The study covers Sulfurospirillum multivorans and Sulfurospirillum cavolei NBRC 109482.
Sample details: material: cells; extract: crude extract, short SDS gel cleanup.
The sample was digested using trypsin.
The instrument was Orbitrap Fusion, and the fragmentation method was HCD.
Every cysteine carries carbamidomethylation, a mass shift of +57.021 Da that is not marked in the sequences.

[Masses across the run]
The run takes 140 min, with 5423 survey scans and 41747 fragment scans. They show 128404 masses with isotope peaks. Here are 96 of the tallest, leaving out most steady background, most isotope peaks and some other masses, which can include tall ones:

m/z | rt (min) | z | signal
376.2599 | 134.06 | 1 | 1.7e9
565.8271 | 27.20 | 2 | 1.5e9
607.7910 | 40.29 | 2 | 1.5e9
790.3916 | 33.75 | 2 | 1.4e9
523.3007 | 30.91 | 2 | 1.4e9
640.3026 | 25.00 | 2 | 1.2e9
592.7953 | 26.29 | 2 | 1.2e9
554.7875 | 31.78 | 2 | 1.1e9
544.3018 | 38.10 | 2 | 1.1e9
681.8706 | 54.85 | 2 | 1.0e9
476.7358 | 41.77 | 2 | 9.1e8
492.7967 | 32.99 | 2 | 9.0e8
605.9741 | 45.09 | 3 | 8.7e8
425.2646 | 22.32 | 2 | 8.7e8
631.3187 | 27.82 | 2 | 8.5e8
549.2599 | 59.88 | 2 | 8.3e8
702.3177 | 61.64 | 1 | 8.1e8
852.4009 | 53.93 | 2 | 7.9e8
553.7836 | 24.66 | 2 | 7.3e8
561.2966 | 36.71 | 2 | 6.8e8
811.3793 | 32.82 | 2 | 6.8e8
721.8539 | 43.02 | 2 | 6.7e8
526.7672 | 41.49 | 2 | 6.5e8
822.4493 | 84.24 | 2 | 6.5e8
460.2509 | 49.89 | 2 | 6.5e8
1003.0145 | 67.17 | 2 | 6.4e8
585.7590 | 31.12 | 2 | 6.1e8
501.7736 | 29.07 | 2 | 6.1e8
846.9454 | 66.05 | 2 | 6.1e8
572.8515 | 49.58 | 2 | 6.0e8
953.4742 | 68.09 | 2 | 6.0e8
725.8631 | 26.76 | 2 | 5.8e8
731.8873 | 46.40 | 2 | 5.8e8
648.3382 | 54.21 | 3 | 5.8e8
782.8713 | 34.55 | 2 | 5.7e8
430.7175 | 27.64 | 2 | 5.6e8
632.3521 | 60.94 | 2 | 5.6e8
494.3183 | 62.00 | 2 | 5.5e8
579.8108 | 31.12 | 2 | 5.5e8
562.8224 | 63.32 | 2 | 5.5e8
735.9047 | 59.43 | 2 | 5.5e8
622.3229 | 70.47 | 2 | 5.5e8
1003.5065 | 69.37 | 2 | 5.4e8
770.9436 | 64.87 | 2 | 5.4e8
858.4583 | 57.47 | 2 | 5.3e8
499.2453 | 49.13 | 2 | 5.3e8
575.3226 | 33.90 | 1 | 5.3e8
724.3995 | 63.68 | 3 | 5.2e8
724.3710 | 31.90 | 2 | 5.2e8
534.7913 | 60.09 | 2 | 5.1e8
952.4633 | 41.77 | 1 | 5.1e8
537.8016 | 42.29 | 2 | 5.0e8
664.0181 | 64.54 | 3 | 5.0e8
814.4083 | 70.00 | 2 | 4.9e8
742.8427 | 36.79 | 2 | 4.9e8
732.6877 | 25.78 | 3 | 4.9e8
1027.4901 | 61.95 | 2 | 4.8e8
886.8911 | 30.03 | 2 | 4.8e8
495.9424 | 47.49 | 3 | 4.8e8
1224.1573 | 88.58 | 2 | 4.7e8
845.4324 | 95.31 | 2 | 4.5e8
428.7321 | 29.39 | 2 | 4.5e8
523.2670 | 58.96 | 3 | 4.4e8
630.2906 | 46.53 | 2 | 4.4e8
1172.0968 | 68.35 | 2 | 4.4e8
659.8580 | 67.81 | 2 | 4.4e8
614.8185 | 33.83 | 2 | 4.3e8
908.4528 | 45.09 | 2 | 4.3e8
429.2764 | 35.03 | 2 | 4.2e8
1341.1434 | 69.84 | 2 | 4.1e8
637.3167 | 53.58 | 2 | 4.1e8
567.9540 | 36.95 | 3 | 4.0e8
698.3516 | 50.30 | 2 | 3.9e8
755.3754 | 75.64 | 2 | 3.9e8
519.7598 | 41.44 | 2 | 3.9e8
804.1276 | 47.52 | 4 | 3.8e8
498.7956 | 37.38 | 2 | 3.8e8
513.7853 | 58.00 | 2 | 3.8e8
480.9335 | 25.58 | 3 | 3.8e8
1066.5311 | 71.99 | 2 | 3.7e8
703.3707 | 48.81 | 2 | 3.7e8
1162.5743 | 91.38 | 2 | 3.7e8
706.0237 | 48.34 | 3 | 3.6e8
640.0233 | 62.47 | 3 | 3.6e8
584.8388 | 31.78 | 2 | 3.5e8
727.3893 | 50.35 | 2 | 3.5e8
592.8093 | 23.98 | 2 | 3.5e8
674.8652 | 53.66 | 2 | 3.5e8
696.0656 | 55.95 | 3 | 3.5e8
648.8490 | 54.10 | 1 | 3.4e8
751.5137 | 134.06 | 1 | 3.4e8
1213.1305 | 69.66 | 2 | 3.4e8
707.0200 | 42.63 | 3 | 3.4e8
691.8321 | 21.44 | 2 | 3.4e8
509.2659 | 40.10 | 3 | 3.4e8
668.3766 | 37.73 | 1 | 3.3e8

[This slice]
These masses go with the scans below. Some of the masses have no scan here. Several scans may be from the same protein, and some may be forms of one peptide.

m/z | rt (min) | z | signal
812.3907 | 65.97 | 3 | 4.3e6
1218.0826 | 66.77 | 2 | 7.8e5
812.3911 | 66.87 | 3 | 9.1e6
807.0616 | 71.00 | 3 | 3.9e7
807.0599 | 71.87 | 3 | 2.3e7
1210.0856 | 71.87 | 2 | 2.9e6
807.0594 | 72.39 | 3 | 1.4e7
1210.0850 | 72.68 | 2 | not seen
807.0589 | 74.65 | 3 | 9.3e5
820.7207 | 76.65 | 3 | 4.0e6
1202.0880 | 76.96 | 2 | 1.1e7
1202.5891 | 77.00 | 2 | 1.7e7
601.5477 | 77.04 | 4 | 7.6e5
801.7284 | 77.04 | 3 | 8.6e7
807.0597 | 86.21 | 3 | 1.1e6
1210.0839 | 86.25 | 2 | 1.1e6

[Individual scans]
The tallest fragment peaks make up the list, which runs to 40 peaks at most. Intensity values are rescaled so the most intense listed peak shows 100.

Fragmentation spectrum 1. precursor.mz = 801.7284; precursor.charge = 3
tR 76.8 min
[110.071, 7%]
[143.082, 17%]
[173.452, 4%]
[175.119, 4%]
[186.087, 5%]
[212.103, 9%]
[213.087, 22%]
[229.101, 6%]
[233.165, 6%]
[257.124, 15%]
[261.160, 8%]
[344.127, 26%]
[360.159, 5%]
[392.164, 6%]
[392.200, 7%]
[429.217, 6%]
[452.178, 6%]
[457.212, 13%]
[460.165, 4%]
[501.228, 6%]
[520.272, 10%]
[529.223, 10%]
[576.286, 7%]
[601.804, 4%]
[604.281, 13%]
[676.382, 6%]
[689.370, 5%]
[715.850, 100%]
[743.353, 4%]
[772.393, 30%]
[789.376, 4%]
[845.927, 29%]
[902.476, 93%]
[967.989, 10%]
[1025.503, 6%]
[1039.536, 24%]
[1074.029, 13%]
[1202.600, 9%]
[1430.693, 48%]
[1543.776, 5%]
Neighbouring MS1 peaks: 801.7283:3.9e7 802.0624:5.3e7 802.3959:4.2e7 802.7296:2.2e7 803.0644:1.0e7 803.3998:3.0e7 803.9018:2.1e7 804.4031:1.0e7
Peak annotations: y1 (175.119), y6 (676.382), y8 (902.476), y9 (1039.536), y9^2 (520.272), y10 (1202.600), y10^2 (601.804), y12 (1430.693), y12^2 (715.850), y13 (1543.776), y13^2 (772.393), y14^2 (845.927), y16^2 (967.989), y17^2 (1025.503), y18^2 (1074.029), b2 (143.082), b3 (257.124), b5-17 (452.178), int AN (186.087), int NP (212.103), int PD (213.087), int PM (229.101), int LF-28 (233.165), int LF (261.160), int PDM (344.127), int DML (360.159), int PMY (392.164), int MLF (392.200), int PDML (457.212), int PMYH (529.223), int PDMLF (604.281), Imm-H (110.071)
Leading candidate: AANPDMLFLPMYHPEVSMIAR
Assignment confidence: secure
Alternative assignments: none
Protein: Amino acid ABC transporter, amino acid-binding protein LivJ/LivK-like (SMUL_0639, A0AA86AKH8)

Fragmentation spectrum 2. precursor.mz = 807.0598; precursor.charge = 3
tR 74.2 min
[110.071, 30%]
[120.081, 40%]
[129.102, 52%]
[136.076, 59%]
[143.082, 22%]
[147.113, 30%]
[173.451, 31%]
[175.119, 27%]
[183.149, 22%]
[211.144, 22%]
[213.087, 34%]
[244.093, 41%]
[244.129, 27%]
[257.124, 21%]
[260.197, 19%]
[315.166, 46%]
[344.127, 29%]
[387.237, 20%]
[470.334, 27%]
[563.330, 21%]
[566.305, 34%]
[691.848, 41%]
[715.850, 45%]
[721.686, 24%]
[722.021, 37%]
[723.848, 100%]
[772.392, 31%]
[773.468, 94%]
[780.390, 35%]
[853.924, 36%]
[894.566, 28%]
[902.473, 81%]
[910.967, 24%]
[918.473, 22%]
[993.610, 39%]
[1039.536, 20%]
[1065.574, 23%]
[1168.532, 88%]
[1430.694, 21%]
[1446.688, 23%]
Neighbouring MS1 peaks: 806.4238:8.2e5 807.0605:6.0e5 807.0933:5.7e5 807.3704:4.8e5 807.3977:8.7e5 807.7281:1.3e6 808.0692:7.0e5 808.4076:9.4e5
Relative to scan 1, the neutral mass is about 15.99 Da heavier. Recurring here: that scan's b2, b3, y1, y8 and y9. Moved by the same mass, divided by the ion's charge: scan 1's y12 to 1446.688, y12^2 to 723.848, y13^2 to 780.390, y14^2 to 853.924.
Peak annotations: y1 (175.119), y8 (902.473), y9 (1039.536), y12 (1446.688), y12^2 (723.848), y13^2 (780.390), y14^2 (853.924), y18^3 (721.686), b2 (143.082), b3 (257.124), y12-64^2 (691.848), int PDM (344.127), Imm-H (110.071), Imm-F (120.081), Imm-Y (136.076), y18^3+i (722.021)
Leading candidate: AANPDMLFLPM[+15.9949]YHPEVSMIAR
Assignment confidence: probable
Alternative assignments: none
Protein: Amino acid ABC transporter, amino acid-binding protein LivJ/LivK-like (SMUL_0639, A0AA86AKH8)

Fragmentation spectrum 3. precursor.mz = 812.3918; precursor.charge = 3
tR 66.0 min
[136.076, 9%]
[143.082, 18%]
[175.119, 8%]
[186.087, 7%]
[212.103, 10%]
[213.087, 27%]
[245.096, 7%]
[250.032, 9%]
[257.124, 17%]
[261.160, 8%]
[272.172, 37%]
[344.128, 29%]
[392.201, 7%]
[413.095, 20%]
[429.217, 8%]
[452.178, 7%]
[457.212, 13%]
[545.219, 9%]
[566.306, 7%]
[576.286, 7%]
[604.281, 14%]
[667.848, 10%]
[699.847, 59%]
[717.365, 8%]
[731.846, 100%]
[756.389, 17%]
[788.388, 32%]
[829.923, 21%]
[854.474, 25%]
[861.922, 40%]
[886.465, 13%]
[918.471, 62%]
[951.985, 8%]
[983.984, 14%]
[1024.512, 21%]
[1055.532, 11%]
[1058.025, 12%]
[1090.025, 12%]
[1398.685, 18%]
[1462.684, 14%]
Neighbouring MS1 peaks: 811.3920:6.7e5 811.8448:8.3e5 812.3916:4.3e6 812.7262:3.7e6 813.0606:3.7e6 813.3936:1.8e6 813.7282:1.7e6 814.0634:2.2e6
Against scan 2, the neutral mass is about 16.00 Da heavier. Shared peaks include that scan's b2, b3 and y1. Shifted by that mass, divided by the ion's charge: that scan's y8 to 918.471, y9 to 1055.532, y12 to 1462.684, y12^2 to 731.846, y13^2 to 788.388.
Peak annotations: y1 (175.119), y8 (918.471), y9 (1055.532), y12 (1462.684), y12^2 (731.846), y13^2 (788.388), y14^2 (861.922), y16^2 (983.984), y18^2 (1090.025), b2 (143.082), b3 (257.124), y5-17 (576.286), y8-64 (854.474), y12-64 (1398.685), y12-64^2 (699.847), y13-64^2 (756.389), y14-64^2 (829.923), y16-64^2 (951.985), y18-64^2 (1058.025), b5-17 (452.178), int AN (186.087), int NP (212.103), int PD (213.087), int PM[+15.9949] (245.096), int LF (261.160), int PDM (344.128), int MLF (392.201), int PDML (457.212), int PM[+15.9949]YH (545.219), int PDMLF (604.281), int PDMLFL (717.365), Imm-Y (136.076)
Leading candidate: AANPDMLFLPM[+15.9949]YHPEVSM[+15.9949]IAR
Assignment confidence: probable
Alternative assignments: none
Protein: Amino acid ABC transporter, amino acid-binding protein LivJ/LivK-like (SMUL_0639, A0AA86AKH8)

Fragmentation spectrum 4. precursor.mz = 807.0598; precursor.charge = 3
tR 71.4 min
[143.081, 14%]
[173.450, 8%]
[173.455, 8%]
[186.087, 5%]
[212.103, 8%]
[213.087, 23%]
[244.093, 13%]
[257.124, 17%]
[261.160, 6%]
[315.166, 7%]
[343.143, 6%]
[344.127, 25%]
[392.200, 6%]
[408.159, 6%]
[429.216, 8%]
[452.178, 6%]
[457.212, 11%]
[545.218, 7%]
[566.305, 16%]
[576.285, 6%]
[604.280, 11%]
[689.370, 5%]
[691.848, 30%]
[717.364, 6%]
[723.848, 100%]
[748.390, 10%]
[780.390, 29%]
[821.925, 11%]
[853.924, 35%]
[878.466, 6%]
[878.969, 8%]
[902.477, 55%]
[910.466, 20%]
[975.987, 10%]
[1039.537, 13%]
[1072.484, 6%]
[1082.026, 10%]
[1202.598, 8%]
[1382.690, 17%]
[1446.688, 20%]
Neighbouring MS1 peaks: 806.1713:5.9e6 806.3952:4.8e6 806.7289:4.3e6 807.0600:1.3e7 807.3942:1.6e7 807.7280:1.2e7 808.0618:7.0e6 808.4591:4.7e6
Same precursor as scan 2, but 3 min earlier. Recurring here: scan 2's b2, b3, y8, y9, y12, y12^2, y13^2 and y14^2.
Peak annotations: y8 (902.477), y9 (1039.537), y10 (1202.598), y12 (1446.688), y12^2 (723.848), y13^2 (780.390), y14^2 (853.924), y15^2 (910.466), y16^2 (975.987), y18^2 (1082.026), b2 (143.081), b3 (257.124), y12-64 (1382.690), y12-64^2 (691.848), y13-64^2 (748.390), y14-64^2 (821.925), y15-64^2 (878.466), b5-17 (452.178), int AN (186.087), int NP (212.103), int PD (213.087), int LF (261.160), int PDM (344.127), int MLF (392.200), int PM[+15.9949]Y (408.159), int PDML (457.212), int PM[+15.9949]YH (545.218), int PDMLF (604.280), int PDMLFL (717.364), y15-64^2+i (878.969)
Leading candidate: AANPDMLFLPM[+15.9949]YHPEVSMIAR
Assignment confidence: secure
Alternative assignments: none
Protein: Amino acid ABC transporter, amino acid-binding protein LivJ/LivK-like (SMUL_0639, A0AA86AKH8)

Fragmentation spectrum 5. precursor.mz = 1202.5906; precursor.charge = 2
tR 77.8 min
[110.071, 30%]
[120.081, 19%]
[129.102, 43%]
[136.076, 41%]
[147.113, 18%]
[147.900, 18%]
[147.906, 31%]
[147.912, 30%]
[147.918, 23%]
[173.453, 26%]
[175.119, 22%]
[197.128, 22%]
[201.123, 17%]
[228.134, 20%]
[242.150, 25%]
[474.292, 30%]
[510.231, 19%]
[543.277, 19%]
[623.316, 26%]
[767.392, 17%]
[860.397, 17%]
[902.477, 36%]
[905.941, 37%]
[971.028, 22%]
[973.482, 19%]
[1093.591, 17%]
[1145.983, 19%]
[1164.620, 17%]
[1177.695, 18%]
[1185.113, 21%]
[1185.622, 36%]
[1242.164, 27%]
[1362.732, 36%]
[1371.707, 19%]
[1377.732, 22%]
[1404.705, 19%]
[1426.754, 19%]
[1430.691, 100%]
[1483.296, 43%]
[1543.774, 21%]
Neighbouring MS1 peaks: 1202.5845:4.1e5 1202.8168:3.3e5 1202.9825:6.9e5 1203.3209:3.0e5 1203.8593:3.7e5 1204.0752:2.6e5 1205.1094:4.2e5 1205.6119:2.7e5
Peak annotations: y1 (175.119), y8 (902.477), y12 (1430.691), y13 (1543.774), b8 (860.397), b9 (973.482), Imm-H (110.071), Imm-F (120.081), Imm-Y (136.076)
Leading candidate: AANPDMLFLPMYHPEVSMIAR with an M+1 precursor
Assignment confidence: uncertain
Alternative assignments: none
Protein: Amino acid ABC transporter, amino acid-binding protein LivJ/LivK-like (SMUL_0639, A0AA86AKH8), if the peptide is right

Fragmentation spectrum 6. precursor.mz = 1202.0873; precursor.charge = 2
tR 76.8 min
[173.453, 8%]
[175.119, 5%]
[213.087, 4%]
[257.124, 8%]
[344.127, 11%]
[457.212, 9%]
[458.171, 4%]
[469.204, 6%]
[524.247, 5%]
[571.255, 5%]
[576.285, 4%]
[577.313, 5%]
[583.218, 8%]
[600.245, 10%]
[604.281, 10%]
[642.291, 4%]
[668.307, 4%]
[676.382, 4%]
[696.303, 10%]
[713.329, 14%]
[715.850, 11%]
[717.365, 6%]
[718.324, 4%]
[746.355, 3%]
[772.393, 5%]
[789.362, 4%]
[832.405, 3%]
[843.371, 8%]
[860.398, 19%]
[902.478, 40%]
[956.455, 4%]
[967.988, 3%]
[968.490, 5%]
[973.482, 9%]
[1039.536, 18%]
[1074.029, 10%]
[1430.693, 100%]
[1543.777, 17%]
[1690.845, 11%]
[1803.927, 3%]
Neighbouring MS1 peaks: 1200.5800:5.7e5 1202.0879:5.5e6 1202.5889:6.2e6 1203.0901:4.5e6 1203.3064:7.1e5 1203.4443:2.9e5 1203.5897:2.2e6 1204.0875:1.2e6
Same neutral mass as scan 1, at another charge and at about the same time. Shared peaks include that scan's y8, y9, y12, y12^2, y13, y13^2, y16^2 and y18^2.
Peak annotations: y1 (175.119), y5 (577.313), y6 (676.382), y8 (902.478), y9 (1039.536), y12 (1430.693), y12^2 (715.850), y13 (1543.777), y13^2 (772.393), y14 (1690.845), y15 (1803.927), y16^2 (967.988), y18^2 (1074.029), b3 (257.124), b5 (469.204), b6 (600.245), b7 (713.329), b8 (860.398), b9 (973.482), b6-17 (583.218), b7-17 (696.303), b8-17 (843.371), b9-17 (956.455), a8 (832.405), int PD (213.087), int PDM (344.127), int PDML (457.212), int NPDM (458.171), int PDMLF (604.281), int PDMLFL (717.365), y16^2+i (968.490)
Leading candidate: AANPDMLFLPMYHPEVSMIAR
Assignment confidence: secure
Alternative assignments: none
Protein: Amino acid ABC transporter, amino acid-binding protein LivJ/LivK-like (SMUL_0639, A0AA86AKH8)

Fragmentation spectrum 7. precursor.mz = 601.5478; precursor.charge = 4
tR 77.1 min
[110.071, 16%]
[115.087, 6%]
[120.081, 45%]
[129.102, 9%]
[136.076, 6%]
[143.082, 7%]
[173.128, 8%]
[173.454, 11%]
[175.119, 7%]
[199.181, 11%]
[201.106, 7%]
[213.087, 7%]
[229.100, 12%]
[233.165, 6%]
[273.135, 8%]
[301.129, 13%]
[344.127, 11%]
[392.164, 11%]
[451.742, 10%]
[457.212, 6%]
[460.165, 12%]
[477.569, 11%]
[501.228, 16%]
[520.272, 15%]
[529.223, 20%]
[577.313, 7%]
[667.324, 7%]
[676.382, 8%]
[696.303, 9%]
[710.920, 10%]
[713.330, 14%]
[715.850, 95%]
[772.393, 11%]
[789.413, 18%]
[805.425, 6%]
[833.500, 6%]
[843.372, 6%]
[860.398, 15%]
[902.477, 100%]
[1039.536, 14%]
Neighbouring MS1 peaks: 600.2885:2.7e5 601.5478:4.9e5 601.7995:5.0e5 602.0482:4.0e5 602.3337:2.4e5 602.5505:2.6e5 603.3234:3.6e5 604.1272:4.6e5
The same neutral mass as scan 1, at another charge and at about the same time. Shared peaks include scan 1's b2, y1, y6, y8, y9, y9^2, y12^2 and y13^2.
Peak annotations: y1 (175.119), y5 (577.313), y6 (676.382), y7 (805.425), y8 (902.477), y8^2 (451.742), y9 (1039.536), y9^2 (520.272), y11^2 (667.324), y12^2 (715.850), y12^3 (477.569), y13^2 (772.393), b2 (143.082), b7 (713.330), b8 (860.398), b7-17 (696.303), b8-17 (843.372), a2 (115.087), int PM-28 (201.106), int PD (213.087), int PM (229.100), int YH-28 (273.135), int YH (301.129), int PDM (344.127), int PMY (392.164), int PDML (457.212), int PMYH (529.223), Imm-H (110.071), Imm-F (120.081), Imm-Y (136.076)
Leading candidate: AANPDMLFLPMYHPEVSMIAR
Assignment confidence: secure
Alternative assignments: none
Protein: Amino acid ABC transporter, amino acid-binding protein LivJ/LivK-like (SMUL_0639, A0AA86AKH8)

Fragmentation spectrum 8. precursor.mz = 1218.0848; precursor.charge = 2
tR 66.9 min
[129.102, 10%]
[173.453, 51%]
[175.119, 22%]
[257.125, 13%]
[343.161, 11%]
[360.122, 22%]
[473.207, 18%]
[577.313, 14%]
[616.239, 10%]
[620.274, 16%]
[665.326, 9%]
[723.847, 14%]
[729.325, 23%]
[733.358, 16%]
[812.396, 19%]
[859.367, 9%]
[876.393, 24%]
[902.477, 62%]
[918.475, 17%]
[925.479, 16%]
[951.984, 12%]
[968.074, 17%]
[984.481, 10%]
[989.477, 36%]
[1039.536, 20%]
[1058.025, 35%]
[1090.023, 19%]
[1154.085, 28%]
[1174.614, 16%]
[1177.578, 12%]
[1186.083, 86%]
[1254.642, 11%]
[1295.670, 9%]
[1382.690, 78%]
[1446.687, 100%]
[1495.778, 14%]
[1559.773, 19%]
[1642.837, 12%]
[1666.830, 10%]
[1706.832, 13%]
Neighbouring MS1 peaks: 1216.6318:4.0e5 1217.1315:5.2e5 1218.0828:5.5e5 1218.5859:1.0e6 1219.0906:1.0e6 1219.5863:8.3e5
Same neutral mass as scan 3, in a different charge state. A modification may sit on another residue here, which would move the fragments between the two sites. The peaks in common include that scan's b3, y1 and y18^2.
Peak annotations: y1 (175.119), y5 (577.313), y8 (902.477), y9 (1039.536), y12 (1446.687), y12^2 (723.847), y13 (1559.773), y14 (1706.832), y18^2 (1090.023), b3 (257.125), b6 (616.239), b7 (729.325), b8 (876.393), b9 (989.477), y12-64 (1382.690), y13-64 (1495.778), y14-64 (1642.837), y18-64^2 (1058.025), b7-64 (665.326), b8-64 (812.396), b8-17 (859.367), b9-64 (925.479), prec-64^2 (1186.083), int PDM[+15.9949] (360.122), int PDM[+15.9949]L (473.207), int PDM[+15.9949]LF (620.274), int PDM[+15.9949]LFL (733.358)
Leading candidate: AANPDM[+15.9949]LFLPM[+15.9949]YHPEVSMIAR
Assignment confidence: probable
Alternative assignments: none
Protein: Amino acid ABC transporter, amino acid-binding protein LivJ/LivK-like (SMUL_0639, A0AA86AKH8)

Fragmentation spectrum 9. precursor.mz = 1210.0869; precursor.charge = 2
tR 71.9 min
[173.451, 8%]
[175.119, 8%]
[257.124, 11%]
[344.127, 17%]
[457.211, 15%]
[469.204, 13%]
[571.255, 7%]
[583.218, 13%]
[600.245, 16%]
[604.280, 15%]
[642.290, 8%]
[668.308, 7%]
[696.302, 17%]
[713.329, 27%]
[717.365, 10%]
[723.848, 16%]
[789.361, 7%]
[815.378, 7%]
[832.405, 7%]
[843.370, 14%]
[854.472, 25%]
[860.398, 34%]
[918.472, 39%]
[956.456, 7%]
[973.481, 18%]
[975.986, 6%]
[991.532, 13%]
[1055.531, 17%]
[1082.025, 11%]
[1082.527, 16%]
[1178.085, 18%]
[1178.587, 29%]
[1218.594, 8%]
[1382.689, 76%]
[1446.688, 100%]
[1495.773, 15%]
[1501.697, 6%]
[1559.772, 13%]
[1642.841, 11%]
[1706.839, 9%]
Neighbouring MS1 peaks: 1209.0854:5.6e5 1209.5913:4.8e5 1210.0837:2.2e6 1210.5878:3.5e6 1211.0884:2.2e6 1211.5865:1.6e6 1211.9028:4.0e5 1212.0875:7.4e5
The same neutral mass as scan 2, in a different charge state, but 2 min earlier. A modification may sit on another residue here, which would move the fragments between the two sites. Shared peaks include scan 2's b3, y1, y12 and y12^2.
Peak annotations: y1 (175.119), y8 (918.472), y9 (1055.531), y10 (1218.594), y12 (1446.688), y12^2 (723.848), y13 (1559.772), y14 (1706.839), y16^2 (975.986), y18^2 (1082.025), b3 (257.124), b5 (469.204), b6 (600.245), b7 (713.329), b8 (860.398), b9 (973.481), b13 (1501.697), y8-64 (854.472), y9-64 (991.532), y12-64 (1382.689), y13-64 (1495.773), y14-64 (1642.841), b6-17 (583.218), b7-17 (696.302), b8-17 (843.370), b9-17 (956.456), a8 (832.405), prec-64^2 (1178.085), int PDM (344.127), int PDML (457.211), int PDMLF (604.280), int PDMLFL (717.365), y18^2+i (1082.527), prec-64^2+i (1178.587)
Leading candidate: AANPDMLFLPMYHPEVSM[+15.9949]IAR
Assignment confidence: secure
Alternative assignments: none
Protein: Amino acid ABC transporter, amino acid-binding protein LivJ/LivK-like (SMUL_0639, A0AA86AKH8)

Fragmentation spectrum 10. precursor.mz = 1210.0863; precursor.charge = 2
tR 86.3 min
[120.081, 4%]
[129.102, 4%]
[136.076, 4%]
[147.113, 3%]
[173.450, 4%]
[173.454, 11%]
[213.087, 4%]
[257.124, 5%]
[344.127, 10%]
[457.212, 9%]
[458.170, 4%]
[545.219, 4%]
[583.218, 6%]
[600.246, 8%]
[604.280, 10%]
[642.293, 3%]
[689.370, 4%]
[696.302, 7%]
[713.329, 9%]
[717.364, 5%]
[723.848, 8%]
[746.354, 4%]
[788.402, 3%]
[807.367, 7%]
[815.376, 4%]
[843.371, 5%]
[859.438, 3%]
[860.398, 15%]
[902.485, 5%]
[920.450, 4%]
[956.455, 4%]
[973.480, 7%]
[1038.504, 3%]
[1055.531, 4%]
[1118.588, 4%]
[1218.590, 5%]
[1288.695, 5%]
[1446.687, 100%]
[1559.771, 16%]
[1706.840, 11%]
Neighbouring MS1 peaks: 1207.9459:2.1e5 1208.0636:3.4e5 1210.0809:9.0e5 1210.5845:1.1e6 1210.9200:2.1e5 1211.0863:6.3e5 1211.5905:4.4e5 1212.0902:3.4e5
Same neutral mass as scan 2, in a different charge state, but 12 min later. A modification may sit on another residue here, which would move the fragments between the two sites. The peaks in common include scan 2's b3, y12 and y12^2.
Peak annotations: y9 (1055.531), y10 (1218.590), y12 (1446.687), y12^2 (723.848), y13 (1559.771), y14 (1706.840), b3 (257.124), b6 (600.246), b7 (713.329), b8 (860.398), b9 (973.480), y9-17 (1038.504), b6-17 (583.218), b7-17 (696.302), b8-17 (843.371), b9-17 (956.455), int PD (213.087), int PDM (344.127), int PDML (457.212), int NPDM (458.170), int PDMLF (604.280), int PDMLFL (717.364), Imm-F (120.081), Imm-Y (136.076)
Leading candidate: AANPDMLFLPMYHPEVSM[+15.9949]IAR
Assignment confidence: probable
Alternative assignments: none
Protein: Amino acid ABC transporter, amino acid-binding protein LivJ/LivK-like (SMUL_0639, A0AA86AKH8)

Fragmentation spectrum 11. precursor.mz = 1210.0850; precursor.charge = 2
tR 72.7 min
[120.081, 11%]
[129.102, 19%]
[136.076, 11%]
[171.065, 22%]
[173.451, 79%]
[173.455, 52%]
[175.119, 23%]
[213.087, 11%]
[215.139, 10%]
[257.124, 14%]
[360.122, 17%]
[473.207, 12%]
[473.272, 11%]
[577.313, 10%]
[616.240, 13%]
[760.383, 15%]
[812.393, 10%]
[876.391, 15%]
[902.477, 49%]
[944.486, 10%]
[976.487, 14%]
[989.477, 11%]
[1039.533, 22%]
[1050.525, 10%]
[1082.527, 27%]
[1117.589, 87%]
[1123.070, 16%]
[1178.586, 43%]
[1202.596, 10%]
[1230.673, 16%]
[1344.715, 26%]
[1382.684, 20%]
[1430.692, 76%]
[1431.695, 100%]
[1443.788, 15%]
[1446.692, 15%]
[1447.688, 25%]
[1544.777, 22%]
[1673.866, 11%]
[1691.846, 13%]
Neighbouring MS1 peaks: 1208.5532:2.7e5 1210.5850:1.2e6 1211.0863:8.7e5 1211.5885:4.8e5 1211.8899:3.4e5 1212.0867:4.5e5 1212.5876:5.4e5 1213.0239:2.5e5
Same neutral mass as scan 2, at another charge, but 2 min earlier. A modification may sit on another residue here, which would move the fragments between the two sites. Shared peaks include that scan's b3, y1, y8 and y9.
Peak annotations: y1 (175.119), y5 (577.313), y8 (902.477), y9 (1039.533), y10 (1202.596), y12 (1430.692), b3 (257.124), b6 (616.240), b8 (876.391), b9 (989.477), b8-64 (812.393), int PDM[+15.9949] (360.122), int PDM[+15.9949]L (473.207), Imm-F (120.081), Imm-Y (136.076), y12+i (1431.695)
Leading candidate: AANPDM[+15.9949]LFLPMYHPEVSMIAR
Assignment confidence: probable
Alternative assignments: none
Protein: Amino acid ABC transporter, amino acid-binding protein LivJ/LivK-like (SMUL_0639, A0AA86AKH8)

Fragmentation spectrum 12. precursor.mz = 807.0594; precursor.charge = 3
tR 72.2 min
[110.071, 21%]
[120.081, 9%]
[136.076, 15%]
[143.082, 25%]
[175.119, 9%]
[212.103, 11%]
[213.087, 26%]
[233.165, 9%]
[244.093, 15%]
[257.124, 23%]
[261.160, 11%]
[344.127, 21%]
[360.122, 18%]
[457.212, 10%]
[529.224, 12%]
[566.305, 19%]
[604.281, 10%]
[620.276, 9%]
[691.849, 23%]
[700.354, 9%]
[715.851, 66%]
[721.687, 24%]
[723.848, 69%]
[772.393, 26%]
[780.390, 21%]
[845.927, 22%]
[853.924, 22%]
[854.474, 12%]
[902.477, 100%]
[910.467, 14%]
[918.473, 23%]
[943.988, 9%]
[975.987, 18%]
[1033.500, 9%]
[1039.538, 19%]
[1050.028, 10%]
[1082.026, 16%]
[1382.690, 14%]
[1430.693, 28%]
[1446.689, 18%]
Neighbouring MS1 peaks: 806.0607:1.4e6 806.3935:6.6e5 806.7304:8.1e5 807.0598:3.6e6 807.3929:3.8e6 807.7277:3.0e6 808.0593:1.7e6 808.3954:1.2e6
The same neutral mass as scan 11, in a different charge state. A modification may sit on another residue here, which would move the fragments between the two sites. Recurring here: that scan's b3, y1, y8 and y9.
Peak annotations: y1 (175.119), y8 (902.477), y9 (1039.538), y12 (1446.689), y12^2 (723.848), y13^2 (780.390), y14^2 (853.924), y15^2 (910.467), y16^2 (975.987), y17^2 (1033.500), y18^2 (1082.026), y18^3 (721.687), b2 (143.082), b3 (257.124), y12-64 (1382.690), y12-64^2 (691.849), y16-64^2 (943.988), y18-64^2 (1050.028), int NP (212.103), int PD (213.087), int LF-28 (233.165), int LF (261.160), int PDM (344.127), int PDML (457.212), int PDMLF (604.281), Imm-H (110.071), Imm-F (120.081), Imm-Y (136.076)
Leading candidate: AANPDMLFLPM[+15.9949]YHPEVSMIAR
Assignment confidence: probable
Alternative assignments: none
Protein: Amino acid ABC transporter, amino acid-binding protein LivJ/LivK-like (SMUL_0639, A0AA86AKH8)

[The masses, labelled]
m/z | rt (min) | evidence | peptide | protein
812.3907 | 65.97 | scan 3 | AANPDMLFLPM[+15.9949]YHPEVSM[+15.9949]IAR | Amino acid ABC transporter, amino acid-binding protein LivJ/LivK-like (A0AA86AKH8)
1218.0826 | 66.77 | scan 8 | AANPDM[+15.9949]LFLPM[+15.9949]YHPEVSMIAR | Amino acid ABC transporter, amino acid-binding protein LivJ/LivK-like (A0AA86AKH8)
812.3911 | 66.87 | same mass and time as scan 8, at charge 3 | AANPDM[+15.9949]LFLPM[+15.9949]YHPEVSMIAR | Amino acid ABC transporter, amino acid-binding protein LivJ/LivK-like (A0AA86AKH8)
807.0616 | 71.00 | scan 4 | AANPDMLFLPM[+15.9949]YHPEVSMIAR | Amino acid ABC transporter, amino acid-binding protein LivJ/LivK-like (A0AA86AKH8)
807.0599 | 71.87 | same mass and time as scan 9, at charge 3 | AANPDMLFLPMYHPEVSM[+15.9949]IAR | Amino acid ABC transporter, amino acid-binding protein LivJ/LivK-like (A0AA86AKH8)
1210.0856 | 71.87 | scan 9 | AANPDMLFLPMYHPEVSM[+15.9949]IAR | Amino acid ABC transporter, amino acid-binding protein LivJ/LivK-like (A0AA86AKH8)
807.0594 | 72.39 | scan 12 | AANPDMLFLPM[+15.9949]YHPEVSMIAR | Amino acid ABC transporter, amino acid-binding protein LivJ/LivK-like (A0AA86AKH8)
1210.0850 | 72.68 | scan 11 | AANPDM[+15.9949]LFLPMYHPEVSMIAR | Amino acid ABC transporter, amino acid-binding protein LivJ/LivK-like (A0AA86AKH8)
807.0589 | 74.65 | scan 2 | AANPDMLFLPM[+15.9949]YHPEVSMIAR | Amino acid ABC transporter, amino acid-binding protein LivJ/LivK-like (A0AA86AKH8)
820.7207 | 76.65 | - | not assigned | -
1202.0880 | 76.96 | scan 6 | AANPDMLFLPMYHPEVSMIAR | Amino acid ABC transporter, amino acid-binding protein LivJ/LivK-like (A0AA86AKH8)
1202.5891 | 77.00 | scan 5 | AANPDMLFLPMYHPEVSMIAR with an M+1 precursor (uncertain) | Amino acid ABC transporter, amino acid-binding protein LivJ/LivK-like (A0AA86AKH8), if the peptide is right
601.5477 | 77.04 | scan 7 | AANPDMLFLPMYHPEVSMIAR | Amino acid ABC transporter, amino acid-binding protein LivJ/LivK-like (A0AA86AKH8)
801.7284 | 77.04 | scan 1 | AANPDMLFLPMYHPEVSMIAR | Amino acid ABC transporter, amino acid-binding protein LivJ/LivK-like (A0AA86AKH8)
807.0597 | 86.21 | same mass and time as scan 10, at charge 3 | AANPDMLFLPMYHPEVSM[+15.9949]IAR | Amino acid ABC transporter, amino acid-binding protein LivJ/LivK-like (A0AA86AKH8)
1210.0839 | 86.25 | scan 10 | AANPDMLFLPMYHPEVSM[+15.9949]IAR | Amino acid ABC transporter, amino acid-binding protein LivJ/LivK-like (A0AA86AKH8)